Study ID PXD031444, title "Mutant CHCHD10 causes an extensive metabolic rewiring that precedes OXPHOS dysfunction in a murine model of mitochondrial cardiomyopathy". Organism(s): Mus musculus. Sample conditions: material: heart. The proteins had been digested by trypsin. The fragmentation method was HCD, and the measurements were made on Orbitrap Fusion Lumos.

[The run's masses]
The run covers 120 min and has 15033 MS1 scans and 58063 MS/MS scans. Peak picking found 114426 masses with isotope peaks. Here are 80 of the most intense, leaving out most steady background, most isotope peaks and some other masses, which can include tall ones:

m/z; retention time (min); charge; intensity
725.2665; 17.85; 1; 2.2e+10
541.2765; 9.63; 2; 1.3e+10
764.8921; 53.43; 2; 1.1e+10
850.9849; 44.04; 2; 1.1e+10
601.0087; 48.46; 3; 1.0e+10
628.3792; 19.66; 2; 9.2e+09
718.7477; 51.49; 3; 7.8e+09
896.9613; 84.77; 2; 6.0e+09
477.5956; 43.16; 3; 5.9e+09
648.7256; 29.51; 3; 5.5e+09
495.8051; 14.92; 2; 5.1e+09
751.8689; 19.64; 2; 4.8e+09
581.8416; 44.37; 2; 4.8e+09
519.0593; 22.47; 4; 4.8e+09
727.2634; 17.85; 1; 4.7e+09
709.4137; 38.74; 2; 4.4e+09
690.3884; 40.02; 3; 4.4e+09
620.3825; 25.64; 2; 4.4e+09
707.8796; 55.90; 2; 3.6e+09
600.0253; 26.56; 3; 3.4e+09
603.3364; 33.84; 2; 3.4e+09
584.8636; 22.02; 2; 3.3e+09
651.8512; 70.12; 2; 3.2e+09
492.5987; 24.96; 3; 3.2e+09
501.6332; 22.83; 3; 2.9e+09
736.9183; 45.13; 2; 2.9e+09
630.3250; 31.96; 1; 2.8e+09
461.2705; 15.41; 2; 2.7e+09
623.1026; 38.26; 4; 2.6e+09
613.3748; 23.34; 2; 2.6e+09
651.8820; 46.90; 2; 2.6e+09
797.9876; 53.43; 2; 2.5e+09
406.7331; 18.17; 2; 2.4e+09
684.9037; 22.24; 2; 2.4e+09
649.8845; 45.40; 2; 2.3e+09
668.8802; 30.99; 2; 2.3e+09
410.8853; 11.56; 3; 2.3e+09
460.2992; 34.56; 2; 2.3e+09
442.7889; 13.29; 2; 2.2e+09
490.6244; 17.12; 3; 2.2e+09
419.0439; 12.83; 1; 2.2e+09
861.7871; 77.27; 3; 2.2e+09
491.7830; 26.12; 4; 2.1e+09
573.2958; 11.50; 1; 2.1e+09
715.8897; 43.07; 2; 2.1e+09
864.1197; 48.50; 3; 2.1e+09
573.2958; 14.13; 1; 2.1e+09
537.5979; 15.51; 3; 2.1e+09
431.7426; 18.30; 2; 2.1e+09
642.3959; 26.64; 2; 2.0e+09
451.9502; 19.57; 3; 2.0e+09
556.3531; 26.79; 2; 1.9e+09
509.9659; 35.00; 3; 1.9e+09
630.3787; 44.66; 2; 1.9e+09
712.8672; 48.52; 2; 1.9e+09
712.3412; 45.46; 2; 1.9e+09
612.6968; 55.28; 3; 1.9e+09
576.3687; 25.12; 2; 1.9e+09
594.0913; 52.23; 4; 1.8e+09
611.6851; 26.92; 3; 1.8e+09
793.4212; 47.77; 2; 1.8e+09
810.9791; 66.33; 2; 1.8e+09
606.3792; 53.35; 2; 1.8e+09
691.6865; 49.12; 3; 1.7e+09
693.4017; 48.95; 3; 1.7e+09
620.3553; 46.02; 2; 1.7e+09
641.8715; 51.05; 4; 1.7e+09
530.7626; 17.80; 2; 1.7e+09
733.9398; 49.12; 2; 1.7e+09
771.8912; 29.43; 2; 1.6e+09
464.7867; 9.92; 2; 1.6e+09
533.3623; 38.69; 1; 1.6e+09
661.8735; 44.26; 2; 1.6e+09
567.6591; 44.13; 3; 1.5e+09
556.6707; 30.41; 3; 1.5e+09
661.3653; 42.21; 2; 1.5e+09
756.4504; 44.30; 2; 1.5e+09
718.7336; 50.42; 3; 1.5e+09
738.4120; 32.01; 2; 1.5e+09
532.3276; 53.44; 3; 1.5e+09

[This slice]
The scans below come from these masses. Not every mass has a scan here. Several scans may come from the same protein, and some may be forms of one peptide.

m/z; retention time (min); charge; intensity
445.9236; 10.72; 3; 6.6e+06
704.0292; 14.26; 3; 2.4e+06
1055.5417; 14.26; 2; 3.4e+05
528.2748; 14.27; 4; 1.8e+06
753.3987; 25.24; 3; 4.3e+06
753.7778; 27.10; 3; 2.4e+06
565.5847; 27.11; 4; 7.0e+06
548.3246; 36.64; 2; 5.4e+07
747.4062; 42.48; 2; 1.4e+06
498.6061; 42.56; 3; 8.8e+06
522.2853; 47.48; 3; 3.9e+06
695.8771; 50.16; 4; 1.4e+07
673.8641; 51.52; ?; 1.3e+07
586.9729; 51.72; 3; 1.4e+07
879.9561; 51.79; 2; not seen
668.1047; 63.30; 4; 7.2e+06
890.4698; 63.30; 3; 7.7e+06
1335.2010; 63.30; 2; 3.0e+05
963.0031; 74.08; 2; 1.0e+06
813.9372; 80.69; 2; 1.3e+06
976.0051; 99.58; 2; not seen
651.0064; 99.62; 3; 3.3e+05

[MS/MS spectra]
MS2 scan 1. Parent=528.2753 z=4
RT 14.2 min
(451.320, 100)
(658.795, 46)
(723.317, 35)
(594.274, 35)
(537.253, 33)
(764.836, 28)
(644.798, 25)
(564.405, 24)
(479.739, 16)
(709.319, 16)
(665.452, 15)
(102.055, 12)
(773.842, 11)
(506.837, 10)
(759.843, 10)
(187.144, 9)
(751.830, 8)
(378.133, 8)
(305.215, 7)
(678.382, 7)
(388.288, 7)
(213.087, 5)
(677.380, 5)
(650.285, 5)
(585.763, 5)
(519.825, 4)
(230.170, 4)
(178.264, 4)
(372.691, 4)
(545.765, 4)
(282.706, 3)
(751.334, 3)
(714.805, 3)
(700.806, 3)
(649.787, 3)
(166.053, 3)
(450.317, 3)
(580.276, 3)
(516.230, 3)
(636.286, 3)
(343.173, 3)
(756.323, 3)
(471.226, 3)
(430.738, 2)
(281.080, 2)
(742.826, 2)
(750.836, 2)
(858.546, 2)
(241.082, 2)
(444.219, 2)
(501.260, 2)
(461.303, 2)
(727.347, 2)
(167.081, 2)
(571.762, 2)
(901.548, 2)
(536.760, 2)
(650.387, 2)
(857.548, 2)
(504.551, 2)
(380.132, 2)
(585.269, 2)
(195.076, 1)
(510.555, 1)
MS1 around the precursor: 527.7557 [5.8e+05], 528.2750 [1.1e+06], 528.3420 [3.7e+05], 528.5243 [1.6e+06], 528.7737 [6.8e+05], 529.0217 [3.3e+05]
Peptide: RGETSGRVDDNEETIK(+304.21)
Reliability: very strong
Other candidates: none found
Protein: Adenylate kinase isoenzyme 1 (Ak1, Q9R0Y5)
Peak annotations:
  102.055 imm E
  282.706 y2^2
  305.215 tag ion
  343.173 b3
  372.691 b7^2
  444.219 b4
  451.320 y1
  471.226 b9-NH3^2
  479.739 b9^2
  516.230 b14^3
  537.253 b10^2
  564.405 y2
  585.269 b11-H2O^2
  585.763 b11-NH3^2
  594.274 b11^2
  649.787 b12-H2O^2
  650.285 b12-NH3^2
  658.795 b12^2
  665.452 y3
  714.805 b13-NH3^2
  723.317 b13^2
  727.347 b7-NH3
  764.836 b14-H2O^2
  773.842 b14^2

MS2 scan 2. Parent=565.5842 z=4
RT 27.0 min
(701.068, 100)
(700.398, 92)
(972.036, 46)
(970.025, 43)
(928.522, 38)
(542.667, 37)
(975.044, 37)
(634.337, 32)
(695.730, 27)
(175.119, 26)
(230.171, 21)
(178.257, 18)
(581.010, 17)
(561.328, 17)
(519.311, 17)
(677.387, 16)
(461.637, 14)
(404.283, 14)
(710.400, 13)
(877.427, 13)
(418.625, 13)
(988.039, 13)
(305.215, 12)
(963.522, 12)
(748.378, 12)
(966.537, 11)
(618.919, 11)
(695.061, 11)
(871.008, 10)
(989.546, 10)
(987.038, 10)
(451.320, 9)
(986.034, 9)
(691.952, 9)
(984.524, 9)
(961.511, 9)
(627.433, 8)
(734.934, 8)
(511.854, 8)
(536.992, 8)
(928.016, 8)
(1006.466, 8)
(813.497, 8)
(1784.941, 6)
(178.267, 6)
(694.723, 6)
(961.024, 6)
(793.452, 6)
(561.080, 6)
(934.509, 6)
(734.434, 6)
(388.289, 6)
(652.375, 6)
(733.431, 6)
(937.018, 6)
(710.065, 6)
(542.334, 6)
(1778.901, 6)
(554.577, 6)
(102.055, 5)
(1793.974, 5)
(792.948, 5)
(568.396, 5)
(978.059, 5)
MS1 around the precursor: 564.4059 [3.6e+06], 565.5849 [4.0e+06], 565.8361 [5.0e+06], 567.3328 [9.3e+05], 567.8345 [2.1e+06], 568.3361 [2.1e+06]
Peptide: (+304.21)-VDDNEETIK(+304.21)K(+304.21)R
Reliability: very strong
Other candidates: none found
Protein: Adenylate kinase isoenzyme 1 (Ak1, Q9R0Y5)
Peak annotations:
  102.055 imm E
  175.119 y1
  305.215 tag ion
  404.283 b1
  418.625 y5^3
  461.637 y6^3
  511.854 y3-NH3^2
  519.311 b2
  542.667 y8^3
  561.080 precursor-H2O^4
  561.328 precursor-NH3^4
  568.396 y4-NH3^2
  581.010 y9^3
  618.919 y5-NH3^2
  627.433 y5^2
  634.337 b3
  691.952 y6^2
  748.378 b4
  813.497 y8^2
  871.008 y9^2
  877.427 b5
  928.522 y10^2
  1006.466 b6

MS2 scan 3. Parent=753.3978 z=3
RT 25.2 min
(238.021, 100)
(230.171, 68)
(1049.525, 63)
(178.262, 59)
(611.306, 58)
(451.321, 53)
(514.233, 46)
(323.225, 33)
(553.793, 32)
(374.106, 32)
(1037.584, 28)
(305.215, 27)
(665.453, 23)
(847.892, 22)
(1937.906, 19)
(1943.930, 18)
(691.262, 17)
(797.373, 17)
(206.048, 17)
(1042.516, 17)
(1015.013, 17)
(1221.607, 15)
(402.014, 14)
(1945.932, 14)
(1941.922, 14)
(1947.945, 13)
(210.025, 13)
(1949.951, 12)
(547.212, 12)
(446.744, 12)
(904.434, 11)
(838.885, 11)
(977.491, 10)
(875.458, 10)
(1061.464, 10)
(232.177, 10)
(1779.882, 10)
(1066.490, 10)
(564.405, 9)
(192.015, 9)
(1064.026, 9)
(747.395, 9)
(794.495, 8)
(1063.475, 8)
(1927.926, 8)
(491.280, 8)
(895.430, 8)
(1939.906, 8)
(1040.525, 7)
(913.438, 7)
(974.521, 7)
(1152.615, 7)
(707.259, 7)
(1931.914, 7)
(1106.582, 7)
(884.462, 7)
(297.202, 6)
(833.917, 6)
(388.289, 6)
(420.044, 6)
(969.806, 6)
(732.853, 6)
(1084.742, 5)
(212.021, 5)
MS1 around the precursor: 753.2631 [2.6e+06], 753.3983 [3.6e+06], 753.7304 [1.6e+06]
Compared with scan 1, this peptide measures about 148.10 Da heavier. Recurring here: that scan's y1, y2 and y3. Moved by the same mass, divided by the ion's charge: that scan's b3 to 491.280 (b2 here), b7^2 to 446.744 (b6^2 here), b9^2 to 553.793 (b8^2 here), b10^2 to 611.306 (b9^2 here), b12^2 to 732.853 (b11^2 here).
Peptide: (+304.21)-GETSGRVDDNEETIK(+304.21)
Reliability: very strong
Other candidates: none found
Protein: Adenylate kinase isoenzyme 1 (Ak1, Q9R0Y5)
Peak annotations:
  305.215 tag ion
  446.744 b6^2
  451.321 y1
  491.280 b2
  553.793 b8^2
  564.405 y2
  611.306 b9^2
  665.453 y3
  732.853 b11^2
  747.395 precursor-H2O^3
  794.495 y4
  797.373 b12^2
  838.885 b13-H2O^2
  847.892 b13^2
  875.458 b6-NH3
  884.462 y13^2
  895.430 b14-H2O^2
  904.434 b14^2
  974.521 b7-NH3
  1037.584 y6
  1106.582 b8
  1152.615 y7
  1221.607 b9

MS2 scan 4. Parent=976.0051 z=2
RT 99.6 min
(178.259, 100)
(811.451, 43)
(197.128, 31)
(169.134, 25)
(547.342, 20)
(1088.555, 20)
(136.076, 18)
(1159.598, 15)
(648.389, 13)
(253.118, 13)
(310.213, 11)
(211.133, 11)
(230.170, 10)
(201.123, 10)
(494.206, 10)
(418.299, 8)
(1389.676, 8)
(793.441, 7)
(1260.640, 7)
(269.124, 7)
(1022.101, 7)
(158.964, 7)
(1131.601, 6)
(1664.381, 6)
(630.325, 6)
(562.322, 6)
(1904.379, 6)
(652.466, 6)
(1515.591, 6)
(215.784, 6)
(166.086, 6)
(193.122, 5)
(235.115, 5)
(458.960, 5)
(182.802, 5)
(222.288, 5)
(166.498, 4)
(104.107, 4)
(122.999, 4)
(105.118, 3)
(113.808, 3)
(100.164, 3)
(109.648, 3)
Peptide: (+304.21)-LETYYNATEPVISF
Reliability: very strong
Other candidates: none found
Protein: Adenylate kinase isoenzyme 1 (Ak1, Q9R0Y5)
Peak annotations:
  136.076 imm Y
  166.086 y1
  253.118 y2
  310.213 PVI internal
  418.299 b1
  547.342 b2
  562.322 y5
  648.389 b3
  793.441 b4-H2O
  811.451 b4
  1088.555 b6
  1131.601 a7
  1159.598 b7
  1260.640 b8
  1389.676 b9

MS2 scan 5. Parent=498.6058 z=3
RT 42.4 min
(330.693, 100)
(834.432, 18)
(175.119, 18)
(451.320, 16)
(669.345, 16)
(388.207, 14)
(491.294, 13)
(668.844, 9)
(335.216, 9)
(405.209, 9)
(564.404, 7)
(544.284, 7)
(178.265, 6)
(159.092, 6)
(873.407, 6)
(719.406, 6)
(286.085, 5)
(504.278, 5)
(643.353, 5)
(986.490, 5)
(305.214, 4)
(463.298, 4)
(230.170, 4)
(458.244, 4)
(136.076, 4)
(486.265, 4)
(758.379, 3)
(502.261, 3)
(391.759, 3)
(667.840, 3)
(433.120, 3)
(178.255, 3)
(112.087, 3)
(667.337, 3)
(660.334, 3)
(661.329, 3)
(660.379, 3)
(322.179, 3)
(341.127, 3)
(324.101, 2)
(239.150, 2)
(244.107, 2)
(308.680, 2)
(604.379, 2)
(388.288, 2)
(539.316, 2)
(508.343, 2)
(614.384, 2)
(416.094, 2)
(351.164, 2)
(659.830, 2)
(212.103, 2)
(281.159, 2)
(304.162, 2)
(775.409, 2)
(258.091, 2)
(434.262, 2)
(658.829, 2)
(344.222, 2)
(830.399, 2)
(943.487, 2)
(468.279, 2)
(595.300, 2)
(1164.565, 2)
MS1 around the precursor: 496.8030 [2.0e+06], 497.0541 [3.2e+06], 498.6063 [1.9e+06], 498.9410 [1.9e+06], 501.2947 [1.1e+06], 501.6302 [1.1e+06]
Peptide: (+304.21)-WIDDVRTER
Reliability: very strong
Other candidates: none found
Protein: Ras-related protein Rab-6A (Rab6a, P35279) (or a close relative)
Peak annotations:
  112.087 imm R-NH3
  159.092 imm W
  175.119 y1
  281.159 y4^2
  304.162 y2
  305.214 tag ion
  322.179 y5-NH3^2
  330.693 y5^2
  388.207 y6^2
  405.209 y3
  463.298 a1
  486.265 VRTE internal
  491.294 b1
  502.261 y8^2
  544.284 y4-NH3
  604.379 b2
  643.353 y5-NH3
  660.379 y5
  719.406 b3
  758.379 y6-NH3
  775.409 y6
  834.432 b4
  873.407 y7-NH3
  986.490 y8-NH3

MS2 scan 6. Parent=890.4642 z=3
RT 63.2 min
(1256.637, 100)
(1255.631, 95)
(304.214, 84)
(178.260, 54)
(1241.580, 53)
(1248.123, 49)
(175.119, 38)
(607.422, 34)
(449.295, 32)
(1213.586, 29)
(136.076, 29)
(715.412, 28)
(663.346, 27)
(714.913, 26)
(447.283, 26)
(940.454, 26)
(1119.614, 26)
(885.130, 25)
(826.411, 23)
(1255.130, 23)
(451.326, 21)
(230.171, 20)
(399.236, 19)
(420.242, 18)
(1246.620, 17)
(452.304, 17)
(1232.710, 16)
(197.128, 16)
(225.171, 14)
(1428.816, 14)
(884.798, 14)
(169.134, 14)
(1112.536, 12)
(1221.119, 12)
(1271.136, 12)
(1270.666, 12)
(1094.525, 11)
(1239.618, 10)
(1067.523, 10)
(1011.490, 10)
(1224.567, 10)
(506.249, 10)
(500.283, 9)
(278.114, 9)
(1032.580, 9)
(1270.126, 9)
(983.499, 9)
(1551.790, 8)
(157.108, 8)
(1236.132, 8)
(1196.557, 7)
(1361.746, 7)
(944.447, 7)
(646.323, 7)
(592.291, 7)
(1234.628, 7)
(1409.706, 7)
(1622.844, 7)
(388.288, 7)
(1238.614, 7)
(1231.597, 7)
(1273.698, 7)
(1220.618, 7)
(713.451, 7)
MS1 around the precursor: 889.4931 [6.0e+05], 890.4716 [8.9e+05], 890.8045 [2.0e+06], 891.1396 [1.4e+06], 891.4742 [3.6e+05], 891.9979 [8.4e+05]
Peptide: RLETYYNATEPVISFYDK(+304.21)R
Reliability: strong
Other candidates: none found
Protein: Adenylate kinase isoenzyme 1 (Ak1, Q9R0Y5)
Peak annotations:
  136.076 imm Y
  157.108 y1-H2O
  169.134 PV-CO internal
  175.119 y1
  197.128 PV internal
  278.114 YN internal
  304.214 y2^2
  399.236 b3
  500.283 b4
  506.249 b8^2
  607.422 y2
  646.323 b5-NH3
  663.346 b5
  714.913 y9^2
  715.412 y9^2 M+1
  826.411 b6
  884.798 precursor-NH3^3
  885.130 precursor-NH3^3 M+1
  940.454 b7
  983.499 a8
  1011.490 b8
  1032.580 y5
  1094.525 b9-H2O
  1112.536 b9
  1119.614 y6
  1213.586 a10
  1241.580 b10
  1428.816 y9

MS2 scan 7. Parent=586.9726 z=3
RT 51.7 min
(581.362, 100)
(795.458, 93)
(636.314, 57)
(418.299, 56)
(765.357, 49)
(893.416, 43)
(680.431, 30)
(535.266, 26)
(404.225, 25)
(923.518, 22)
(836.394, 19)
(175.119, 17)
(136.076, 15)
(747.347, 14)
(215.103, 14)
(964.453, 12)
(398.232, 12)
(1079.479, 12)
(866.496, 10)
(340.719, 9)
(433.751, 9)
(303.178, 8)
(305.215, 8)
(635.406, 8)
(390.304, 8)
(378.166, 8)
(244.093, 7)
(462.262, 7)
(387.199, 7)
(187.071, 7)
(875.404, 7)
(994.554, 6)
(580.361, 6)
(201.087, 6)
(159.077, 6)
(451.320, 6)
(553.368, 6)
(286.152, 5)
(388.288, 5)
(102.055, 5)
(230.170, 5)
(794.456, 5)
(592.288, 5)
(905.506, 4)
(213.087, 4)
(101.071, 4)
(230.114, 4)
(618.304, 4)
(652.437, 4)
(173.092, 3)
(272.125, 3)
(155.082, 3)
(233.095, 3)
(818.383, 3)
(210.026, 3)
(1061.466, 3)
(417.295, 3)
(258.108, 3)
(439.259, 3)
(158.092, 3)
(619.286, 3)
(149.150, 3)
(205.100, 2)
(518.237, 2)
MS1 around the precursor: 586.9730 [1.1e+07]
Peptide: (+304.21)-LYVDAGAETMTQR
Reliability: very strong
Other candidates: none found
Protein: Adenylate kinase isoenzyme 1 (Ak1, Q9R0Y5)
Peak annotations:
  101.071 imm Q
  102.055 imm E
  136.076 imm Y
  158.092 y1-NH3
  159.077 DA-CO internal
  173.092 AE-CO internal
  175.119 y1
  187.071 DA internal
  201.087 AE internal
  205.100 TM-CO internal
  215.103 VD internal
  230.114 TQ internal
  233.095 TM internal
  244.093 DAG internal
  258.108 GAE internal
  286.152 y2-NH3
  303.178 y2
  305.215 tag ion
  378.166 YVD internal
  387.199 y3-NH3
  390.304 a1
  404.225 y3
  418.299 b1
  518.237 y4-NH3
  535.266 y4
  553.368 a2
  581.362 b2
  618.304 y5-H2O
  619.286 y5-NH3
  636.314 y5
  652.437 a3
  680.431 b3
  747.347 y6-H2O
  765.357 y6
  795.458 b4
  818.383 y7-H2O
  836.394 y7
  866.496 b5
  875.404 y8-H2O
  893.416 y8
  905.506 b6-H2O
  923.518 b6
  964.453 y9
  994.554 b7
  1061.466 y10-H2O
  1079.479 y10

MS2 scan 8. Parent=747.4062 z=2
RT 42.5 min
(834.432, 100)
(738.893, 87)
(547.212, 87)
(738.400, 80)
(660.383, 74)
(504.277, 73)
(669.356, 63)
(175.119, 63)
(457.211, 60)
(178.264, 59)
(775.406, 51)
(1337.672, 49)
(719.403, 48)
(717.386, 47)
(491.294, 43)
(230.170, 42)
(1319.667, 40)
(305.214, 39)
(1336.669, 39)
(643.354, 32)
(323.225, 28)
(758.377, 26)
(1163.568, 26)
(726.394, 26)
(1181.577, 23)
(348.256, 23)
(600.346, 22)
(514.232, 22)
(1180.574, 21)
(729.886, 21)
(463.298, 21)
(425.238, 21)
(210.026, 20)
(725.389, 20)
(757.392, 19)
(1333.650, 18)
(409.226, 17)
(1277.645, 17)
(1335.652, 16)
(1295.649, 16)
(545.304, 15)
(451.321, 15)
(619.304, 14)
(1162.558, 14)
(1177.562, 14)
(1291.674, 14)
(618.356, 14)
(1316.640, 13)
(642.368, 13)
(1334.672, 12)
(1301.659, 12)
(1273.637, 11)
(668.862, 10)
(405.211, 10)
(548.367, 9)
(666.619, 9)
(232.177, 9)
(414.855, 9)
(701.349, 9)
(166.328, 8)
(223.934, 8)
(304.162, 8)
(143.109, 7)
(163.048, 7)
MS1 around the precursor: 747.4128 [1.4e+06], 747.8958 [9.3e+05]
The same neutral mass as scan 5, in a different charge state and at about the same time. Recurring here: that scan's b1, b3, b4, y1, y2, y3, y5 and y6.
Peptide: (+304.21)-WIDDVRTER
Reliability: very strong
Other candidates: none found
Protein: Ras-related protein Rab-6A (Rab6a, P35279) (or a close relative)
Peak annotations:
  175.119 y1
  304.162 y2
  305.214 tag ion
  405.211 y3
  463.298 a1
  491.294 b1
  545.304 b6^2
  642.368 y5-H2O
  643.354 y5-NH3
  660.383 y5
  719.403 b3
  738.400 precursor-H2O^2
  738.893 precursor-NH3^2
  757.392 y6-H2O
  758.377 y6-NH3
  775.406 y6
  834.432 b4

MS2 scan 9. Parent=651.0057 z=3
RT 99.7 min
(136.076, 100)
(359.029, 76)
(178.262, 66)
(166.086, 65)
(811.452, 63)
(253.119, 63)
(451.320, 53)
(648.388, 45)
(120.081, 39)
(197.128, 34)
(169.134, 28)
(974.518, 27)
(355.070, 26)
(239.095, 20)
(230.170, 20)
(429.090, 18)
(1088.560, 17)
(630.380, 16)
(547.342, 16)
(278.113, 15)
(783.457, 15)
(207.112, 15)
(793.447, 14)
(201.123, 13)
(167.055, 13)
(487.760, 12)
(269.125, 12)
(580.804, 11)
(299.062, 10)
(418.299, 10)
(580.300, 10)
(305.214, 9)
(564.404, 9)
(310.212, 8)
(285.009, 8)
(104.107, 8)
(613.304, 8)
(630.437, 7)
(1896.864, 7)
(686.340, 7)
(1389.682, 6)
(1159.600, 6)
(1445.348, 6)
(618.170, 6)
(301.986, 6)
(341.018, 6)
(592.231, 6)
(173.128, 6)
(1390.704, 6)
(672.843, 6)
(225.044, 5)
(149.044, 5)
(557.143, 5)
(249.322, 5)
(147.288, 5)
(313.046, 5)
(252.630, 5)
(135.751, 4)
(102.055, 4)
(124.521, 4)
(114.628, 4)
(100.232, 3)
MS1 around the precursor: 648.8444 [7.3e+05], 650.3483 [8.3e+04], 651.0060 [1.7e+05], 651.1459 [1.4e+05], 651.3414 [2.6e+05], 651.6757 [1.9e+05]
Same neutral mass as scan 4, at another charge and at about the same time. Shared peaks include scan 4's b2, b3, b4, b6, b7, b9, y1 and y2.
Peptide: (+304.21)-LETYYNATEPVISF
Reliability: very strong
Other candidates: none found
Protein: Adenylate kinase isoenzyme 1 (Ak1, Q9R0Y5)
Peak annotations:
  102.055 imm E
  120.081 imm F
  136.076 imm Y
  166.086 y1
  169.134 PV-CO internal
  173.128 IS-CO internal
  197.128 PV internal
  201.123 IS internal
  253.119 y2
  278.113 YN internal
  305.214 tag ion
  310.212 PVI internal
  418.299 b1
  547.342 b2
  630.380 b3-H2O
  648.388 b3
  783.457 a4
  793.447 b4-H2O
  811.452 b4
  974.518 b5
  1088.560 b6
  1159.600 b7
  1389.682 b9

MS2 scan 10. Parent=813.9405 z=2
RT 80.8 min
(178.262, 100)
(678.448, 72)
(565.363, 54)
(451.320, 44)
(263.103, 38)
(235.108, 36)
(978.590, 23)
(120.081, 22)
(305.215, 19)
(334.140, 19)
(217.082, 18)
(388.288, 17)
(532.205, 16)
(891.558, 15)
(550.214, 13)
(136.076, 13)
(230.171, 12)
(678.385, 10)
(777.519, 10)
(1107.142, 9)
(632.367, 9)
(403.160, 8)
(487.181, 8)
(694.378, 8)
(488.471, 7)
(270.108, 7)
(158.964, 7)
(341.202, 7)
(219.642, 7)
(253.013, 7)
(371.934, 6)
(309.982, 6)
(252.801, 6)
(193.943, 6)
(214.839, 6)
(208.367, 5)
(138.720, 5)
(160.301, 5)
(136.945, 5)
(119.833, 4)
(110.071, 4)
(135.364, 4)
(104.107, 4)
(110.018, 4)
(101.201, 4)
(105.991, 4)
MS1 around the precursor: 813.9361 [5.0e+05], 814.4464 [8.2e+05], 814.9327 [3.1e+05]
Peptide: DFASEVSNVLNK(+304.21)
Reliability: very strong
Other candidates: none found
Protein: Signal transducing adapter molecule 1 (Stam, P70297)
Peak annotations:
  120.081 imm F
  217.082 SE internal
  235.108 a2
  263.103 b2
  305.215 tag ion
  334.140 b3
  403.160 b4-H2O
  451.320 y1
  532.205 b5-H2O
  550.214 b5
  565.363 y2
  678.448 y3
  777.519 y4
  891.558 y5
  978.590 y6

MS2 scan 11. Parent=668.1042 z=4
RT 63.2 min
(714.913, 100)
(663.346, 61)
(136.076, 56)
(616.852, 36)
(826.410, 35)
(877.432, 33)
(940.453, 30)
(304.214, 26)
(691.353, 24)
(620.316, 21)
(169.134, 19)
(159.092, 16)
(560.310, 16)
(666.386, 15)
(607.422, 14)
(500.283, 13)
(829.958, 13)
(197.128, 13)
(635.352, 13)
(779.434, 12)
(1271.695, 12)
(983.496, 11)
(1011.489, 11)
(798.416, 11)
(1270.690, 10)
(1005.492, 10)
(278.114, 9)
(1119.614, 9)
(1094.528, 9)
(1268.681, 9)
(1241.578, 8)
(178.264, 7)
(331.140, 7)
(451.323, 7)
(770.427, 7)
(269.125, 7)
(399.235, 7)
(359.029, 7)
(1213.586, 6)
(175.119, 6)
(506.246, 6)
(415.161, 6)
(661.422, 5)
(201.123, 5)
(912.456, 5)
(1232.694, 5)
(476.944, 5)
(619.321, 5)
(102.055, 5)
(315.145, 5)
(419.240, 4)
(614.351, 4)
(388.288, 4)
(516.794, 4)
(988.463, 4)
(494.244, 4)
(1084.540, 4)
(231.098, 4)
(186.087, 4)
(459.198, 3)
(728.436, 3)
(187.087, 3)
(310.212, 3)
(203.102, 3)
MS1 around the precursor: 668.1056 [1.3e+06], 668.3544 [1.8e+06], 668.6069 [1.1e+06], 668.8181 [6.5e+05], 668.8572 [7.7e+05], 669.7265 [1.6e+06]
Same neutral mass as scan 6, in a different charge state and at about the same time. The peaks in common include that scan's b8, b8^2, b10, y1, y2, y2^2, y6 and y9^2.
Peptide: RLETYYNATEPVISFYDK(+304.21)R
Reliability: very strong
Other candidates: none found
Protein: Adenylate kinase isoenzyme 1 (Ak1, Q9R0Y5)
Peak annotations:
  102.055 imm E
  136.076 imm Y
  169.134 PV-CO internal
  175.119 y1
  186.087 NA internal
  197.128 PV internal
  201.123 IS internal
  203.102 ET-CO internal
  231.098 ET internal
  278.114 YN internal
  304.214 y2^2
  310.212 PVI internal
  399.235 b3
  476.944 y9^3
  500.283 b4
  506.246 b8^2
  516.794 y5^2
  560.310 y6^2
  607.422 y2
  616.852 y7^2
  635.352 a5
  663.346 b5
  666.386 y8^2
  714.913 y9^2
  770.427 y10-H2O^2
  779.434 y10^2
  798.416 a6
  826.410 b6
  829.958 y11^2
  912.456 a7
  940.453 b7
  983.496 a8
  1011.489 b8
  1094.528 b9-H2O
  1119.614 y6
  1213.586 a10
  1232.694 y7
  1241.578 b10

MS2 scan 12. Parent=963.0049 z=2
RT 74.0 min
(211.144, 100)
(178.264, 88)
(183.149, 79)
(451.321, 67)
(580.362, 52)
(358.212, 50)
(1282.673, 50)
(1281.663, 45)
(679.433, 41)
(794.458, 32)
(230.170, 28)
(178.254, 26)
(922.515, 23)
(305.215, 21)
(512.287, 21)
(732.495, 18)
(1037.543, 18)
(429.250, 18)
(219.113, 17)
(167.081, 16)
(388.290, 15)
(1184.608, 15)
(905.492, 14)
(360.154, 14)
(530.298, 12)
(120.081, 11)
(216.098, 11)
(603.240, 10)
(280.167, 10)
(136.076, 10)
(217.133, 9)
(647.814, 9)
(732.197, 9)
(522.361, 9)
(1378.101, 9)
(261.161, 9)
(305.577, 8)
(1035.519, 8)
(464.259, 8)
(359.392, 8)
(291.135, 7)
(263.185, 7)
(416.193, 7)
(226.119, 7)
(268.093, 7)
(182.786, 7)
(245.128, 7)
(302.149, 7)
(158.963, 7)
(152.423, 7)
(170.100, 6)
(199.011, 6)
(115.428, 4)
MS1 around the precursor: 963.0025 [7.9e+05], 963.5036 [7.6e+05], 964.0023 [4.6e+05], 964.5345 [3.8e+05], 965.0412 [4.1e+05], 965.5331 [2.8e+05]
Peptide: PLFATNPFDQDVEK(+304.21)
Reliability: very strong
Other candidates: none found
Protein: Signal transducing adapter molecule 1 (Stam, P70297)
Peak annotations:
  120.081 imm F
  183.149 a2
  211.144 b2
  216.098 TN internal
  217.133 PF-CO internal
  219.113 FA internal
  245.128 PF internal
  261.161 LF internal
  305.215 tag ion
  358.212 b3
  360.154 PFD internal
  429.250 b4
  451.321 y1
  512.287 b5-H2O
  530.298 b5
  580.362 y2
  603.240 PFDQD internal
  679.433 y3
  794.458 y4
  905.492 y5-NH3
  922.515 y5
  1037.543 y6
  1184.608 y7
  1281.663 y8
  1282.673 y8 M+1

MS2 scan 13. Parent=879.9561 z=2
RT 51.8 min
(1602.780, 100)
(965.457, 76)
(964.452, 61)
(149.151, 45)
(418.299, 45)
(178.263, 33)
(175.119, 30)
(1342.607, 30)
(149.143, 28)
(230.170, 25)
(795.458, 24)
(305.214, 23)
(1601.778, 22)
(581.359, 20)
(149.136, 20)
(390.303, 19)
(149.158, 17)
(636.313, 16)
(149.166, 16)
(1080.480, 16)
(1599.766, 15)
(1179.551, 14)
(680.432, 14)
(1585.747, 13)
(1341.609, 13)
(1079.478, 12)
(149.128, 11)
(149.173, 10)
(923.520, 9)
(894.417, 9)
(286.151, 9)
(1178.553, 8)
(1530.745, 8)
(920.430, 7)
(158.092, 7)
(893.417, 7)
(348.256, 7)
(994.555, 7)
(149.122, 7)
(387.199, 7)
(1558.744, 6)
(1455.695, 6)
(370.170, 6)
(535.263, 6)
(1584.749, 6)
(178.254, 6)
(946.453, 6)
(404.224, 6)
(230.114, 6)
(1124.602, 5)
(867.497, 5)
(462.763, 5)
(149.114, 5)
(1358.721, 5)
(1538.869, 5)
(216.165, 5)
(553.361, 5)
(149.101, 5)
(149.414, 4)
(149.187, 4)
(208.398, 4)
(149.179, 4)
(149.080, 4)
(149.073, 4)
The same neutral mass as scan 7, in a different charge state and at about the same time. Shared peaks include that scan's b7, y1, y3, y4, y5, y8, y9 and y10.
Peptide: (+304.21)-LYVDAGAETMTQR
Reliability: very strong
Other candidates: none found
Protein: Adenylate kinase isoenzyme 1 (Ak1, Q9R0Y5)
Peak annotations:
  158.092 y1-NH3
  175.119 y1
  286.151 y2-NH3
  305.214 tag ion
  387.199 y3-NH3
  390.303 a1
  404.224 y3
  418.299 b1
  535.263 y4
  553.361 a2
  581.359 b2
  636.313 y5
  680.432 b3
  795.458 b4
  893.417 y8
  923.520 b6
  964.452 y9
  994.555 b7
  1079.478 y10
  1080.480 y10 M+1
  1178.553 y11
  1341.609 y12

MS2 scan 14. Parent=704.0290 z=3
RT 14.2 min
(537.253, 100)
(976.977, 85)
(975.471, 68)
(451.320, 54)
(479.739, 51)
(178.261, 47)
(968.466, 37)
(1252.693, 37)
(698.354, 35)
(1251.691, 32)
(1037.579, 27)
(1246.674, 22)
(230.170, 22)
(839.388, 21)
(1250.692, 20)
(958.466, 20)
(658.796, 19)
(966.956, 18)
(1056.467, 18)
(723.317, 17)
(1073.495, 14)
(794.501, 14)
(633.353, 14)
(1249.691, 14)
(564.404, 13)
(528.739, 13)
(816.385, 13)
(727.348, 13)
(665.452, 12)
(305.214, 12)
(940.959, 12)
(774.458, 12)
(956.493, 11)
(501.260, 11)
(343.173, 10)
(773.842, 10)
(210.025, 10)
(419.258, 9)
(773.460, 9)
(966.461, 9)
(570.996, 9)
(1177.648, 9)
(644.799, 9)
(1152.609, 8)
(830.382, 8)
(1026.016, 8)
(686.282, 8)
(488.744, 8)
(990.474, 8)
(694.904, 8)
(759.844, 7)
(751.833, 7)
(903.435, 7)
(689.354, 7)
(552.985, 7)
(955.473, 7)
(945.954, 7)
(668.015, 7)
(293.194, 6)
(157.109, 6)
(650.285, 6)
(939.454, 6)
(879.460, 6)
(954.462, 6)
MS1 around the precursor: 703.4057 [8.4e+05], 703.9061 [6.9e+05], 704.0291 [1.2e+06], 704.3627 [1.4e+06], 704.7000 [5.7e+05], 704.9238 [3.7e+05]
Same neutral mass as scan 1, at another charge and at about the same time. Recurring here: that scan's b9^2, b10^2, b12^2, b13^2, b14^2, y1, y2 and y3.
Peptide: RGETSGRVDDNEETIK(+304.21)
Reliability: strong
Other candidates: none found
Protein: Adenylate kinase isoenzyme 1 (Ak1, Q9R0Y5)
Peak annotations:
  305.214 tag ion
  343.173 b3
  451.320 y1
  479.739 b9^2
  528.739 b10-NH3^2
  537.253 b10^2
  564.404 y2
  650.285 b12-NH3^2
  658.796 b12^2
  665.452 y3
  698.354 precursor-NH3^3
  723.317 b13^2
  727.348 b7-NH3
  773.842 b14^2
  794.501 y4
  830.382 b15^2
  958.466 b9
  1037.579 y6
  1056.467 b10-NH3
  1073.495 b10
  1152.609 y7

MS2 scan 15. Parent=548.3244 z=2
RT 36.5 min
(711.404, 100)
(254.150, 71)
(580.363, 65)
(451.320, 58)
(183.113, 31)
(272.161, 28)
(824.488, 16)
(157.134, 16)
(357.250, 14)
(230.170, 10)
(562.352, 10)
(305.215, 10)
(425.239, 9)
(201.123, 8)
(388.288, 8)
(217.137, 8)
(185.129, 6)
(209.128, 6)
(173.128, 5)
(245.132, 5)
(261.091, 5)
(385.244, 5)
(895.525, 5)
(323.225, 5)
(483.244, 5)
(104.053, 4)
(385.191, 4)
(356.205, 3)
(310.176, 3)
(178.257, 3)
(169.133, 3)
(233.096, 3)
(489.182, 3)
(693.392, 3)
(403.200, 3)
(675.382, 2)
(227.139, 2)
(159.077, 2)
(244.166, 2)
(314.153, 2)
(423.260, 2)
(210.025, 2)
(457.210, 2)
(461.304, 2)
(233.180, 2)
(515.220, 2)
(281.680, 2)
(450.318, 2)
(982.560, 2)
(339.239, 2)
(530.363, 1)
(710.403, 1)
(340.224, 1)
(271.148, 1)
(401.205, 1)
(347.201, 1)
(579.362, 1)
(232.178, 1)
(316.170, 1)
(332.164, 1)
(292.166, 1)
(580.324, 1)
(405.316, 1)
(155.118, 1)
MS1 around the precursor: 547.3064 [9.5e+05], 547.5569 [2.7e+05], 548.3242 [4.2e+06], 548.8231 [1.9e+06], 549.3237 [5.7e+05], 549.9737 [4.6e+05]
Peptide: LSAIMEK(+304.21)
Reliability: very strong
Other candidates: none found
Protein: Adenylate kinase isoenzyme 1 (Ak1, Q9R0Y5)
Peak annotations:
  104.053 imm M
  157.134 AI-CO internal
  159.077 SA internal
  173.128 a2
  183.113 b2-H2O
  185.129 AI internal
  201.123 b2
  217.137 IM-CO internal
  233.096 ME-CO internal
  244.166 a3
  245.132 IM internal
  254.150 b3-H2O
  261.091 ME internal
  272.161 b3
  305.215 tag ion
  316.170 AIM internal
  357.250 a4
  385.244 b4
  403.200 SAIM internal
  451.320 y1
  562.352 y2-H2O
  580.363 y2
  693.392 y3-H2O
  711.404 y3
  824.488 y4
  895.525 y5
  982.560 y6

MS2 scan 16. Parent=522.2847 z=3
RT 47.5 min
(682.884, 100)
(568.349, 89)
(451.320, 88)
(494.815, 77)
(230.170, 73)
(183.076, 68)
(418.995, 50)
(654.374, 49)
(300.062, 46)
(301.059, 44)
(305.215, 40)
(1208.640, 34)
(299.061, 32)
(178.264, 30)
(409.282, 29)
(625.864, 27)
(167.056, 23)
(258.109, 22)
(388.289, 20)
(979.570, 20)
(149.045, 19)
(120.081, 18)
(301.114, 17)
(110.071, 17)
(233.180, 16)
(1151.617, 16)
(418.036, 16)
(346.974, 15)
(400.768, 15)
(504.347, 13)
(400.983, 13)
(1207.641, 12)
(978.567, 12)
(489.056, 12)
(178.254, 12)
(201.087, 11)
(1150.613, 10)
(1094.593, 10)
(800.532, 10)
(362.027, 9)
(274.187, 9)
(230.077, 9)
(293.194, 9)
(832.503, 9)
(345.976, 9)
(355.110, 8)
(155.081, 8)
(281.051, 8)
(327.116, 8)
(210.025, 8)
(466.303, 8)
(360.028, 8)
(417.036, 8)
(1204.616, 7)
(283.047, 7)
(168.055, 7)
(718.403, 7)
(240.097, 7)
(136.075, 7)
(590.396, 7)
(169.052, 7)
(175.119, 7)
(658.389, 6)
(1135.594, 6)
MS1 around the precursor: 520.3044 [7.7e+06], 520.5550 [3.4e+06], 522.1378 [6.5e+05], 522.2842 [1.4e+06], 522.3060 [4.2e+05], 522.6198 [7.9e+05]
Peptide: (+42.01)-SAGGDFGNPLRK(+304.21)
Reliability: very strong
Other candidates: none found
Protein: Ras-related protein Rab-6A (Rab6a, P35279) (or a close relative)
Peak annotations:
  120.081 imm F
  183.076 b2-H2O
  201.087 b2
  230.077 GGD internal
  240.097 b3-H2O
  258.109 b3
  301.114 AGGD internal
  305.215 tag ion
  400.768 y4-NH3^2
  409.282 y4^2
  451.320 y1
  466.303 y5^2
  494.815 y6^2
  568.349 y7^2
  590.396 y2-NH3
  625.864 y8^2
  654.374 y9^2
  682.884 y10^2
  718.403 y11^2
  800.532 y4-NH3

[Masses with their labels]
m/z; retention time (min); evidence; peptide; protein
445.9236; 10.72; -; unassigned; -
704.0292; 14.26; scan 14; RGETSGRVDDNEETIK(+304.21); Ak1
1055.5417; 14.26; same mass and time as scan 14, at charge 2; RGETSGRVDDNEETIK(+304.21); Ak1
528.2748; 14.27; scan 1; RGETSGRVDDNEETIK(+304.21); Ak1
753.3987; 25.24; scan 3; (+304.21)-GETSGRVDDNEETIK(+304.21); Ak1
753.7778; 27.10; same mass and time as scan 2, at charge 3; (+304.21)-VDDNEETIK(+304.21)K(+304.21)R; Ak1
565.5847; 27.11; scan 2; (+304.21)-VDDNEETIK(+304.21)K(+304.21)R; Ak1
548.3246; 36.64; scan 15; LSAIMEK(+304.21); Ak1
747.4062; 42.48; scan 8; (+304.21)-WIDDVRTER; Rab6a (or a close relative)
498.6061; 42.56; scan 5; (+304.21)-WIDDVRTER; Rab6a (or a close relative)
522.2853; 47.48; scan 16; (+42.01)-SAGGDFGNPLRK(+304.21); Rab6a (or a close relative)
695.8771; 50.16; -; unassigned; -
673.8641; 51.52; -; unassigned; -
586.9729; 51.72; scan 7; (+304.21)-LYVDAGAETMTQR; Ak1
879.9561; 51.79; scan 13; (+304.21)-LYVDAGAETMTQR; Ak1
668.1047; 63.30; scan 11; RLETYYNATEPVISFYDK(+304.21)R; Ak1
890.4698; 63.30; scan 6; RLETYYNATEPVISFYDK(+304.21)R; Ak1
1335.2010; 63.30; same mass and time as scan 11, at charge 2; RLETYYNATEPVISFYDK(+304.21)R; Ak1
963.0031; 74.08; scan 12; PLFATNPFDQDVEK(+304.21); Stam
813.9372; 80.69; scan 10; DFASEVSNVLNK(+304.21); Stam
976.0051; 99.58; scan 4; (+304.21)-LETYYNATEPVISF; Ak1
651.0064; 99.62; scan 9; (+304.21)-LETYYNATEPVISF; Ak1

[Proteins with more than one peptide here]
- Scans 1, 2, 3, 4, 6, 7, 9, 11, 13, 14 and 15: 7 peptides of Adenylate kinase isoenzyme 1 (Ak1, Q9R0Y5). These scans cover residues 57-63, 116-128 and 132-167 of its 194 residues.
- Scans 5, 8 and 16: 2 peptides of Ras-related protein Rab-6A (Rab6a, P35279). These scans cover residues 2-13 and 107-115 of its 208 residues. Each could also come from a close relative.
- Scans 10 and 12: 2 peptides of Signal transducing adapter molecule 1 (Stam, P70297). These scans cover residues 2-15 and 88-99 of its 548 residues.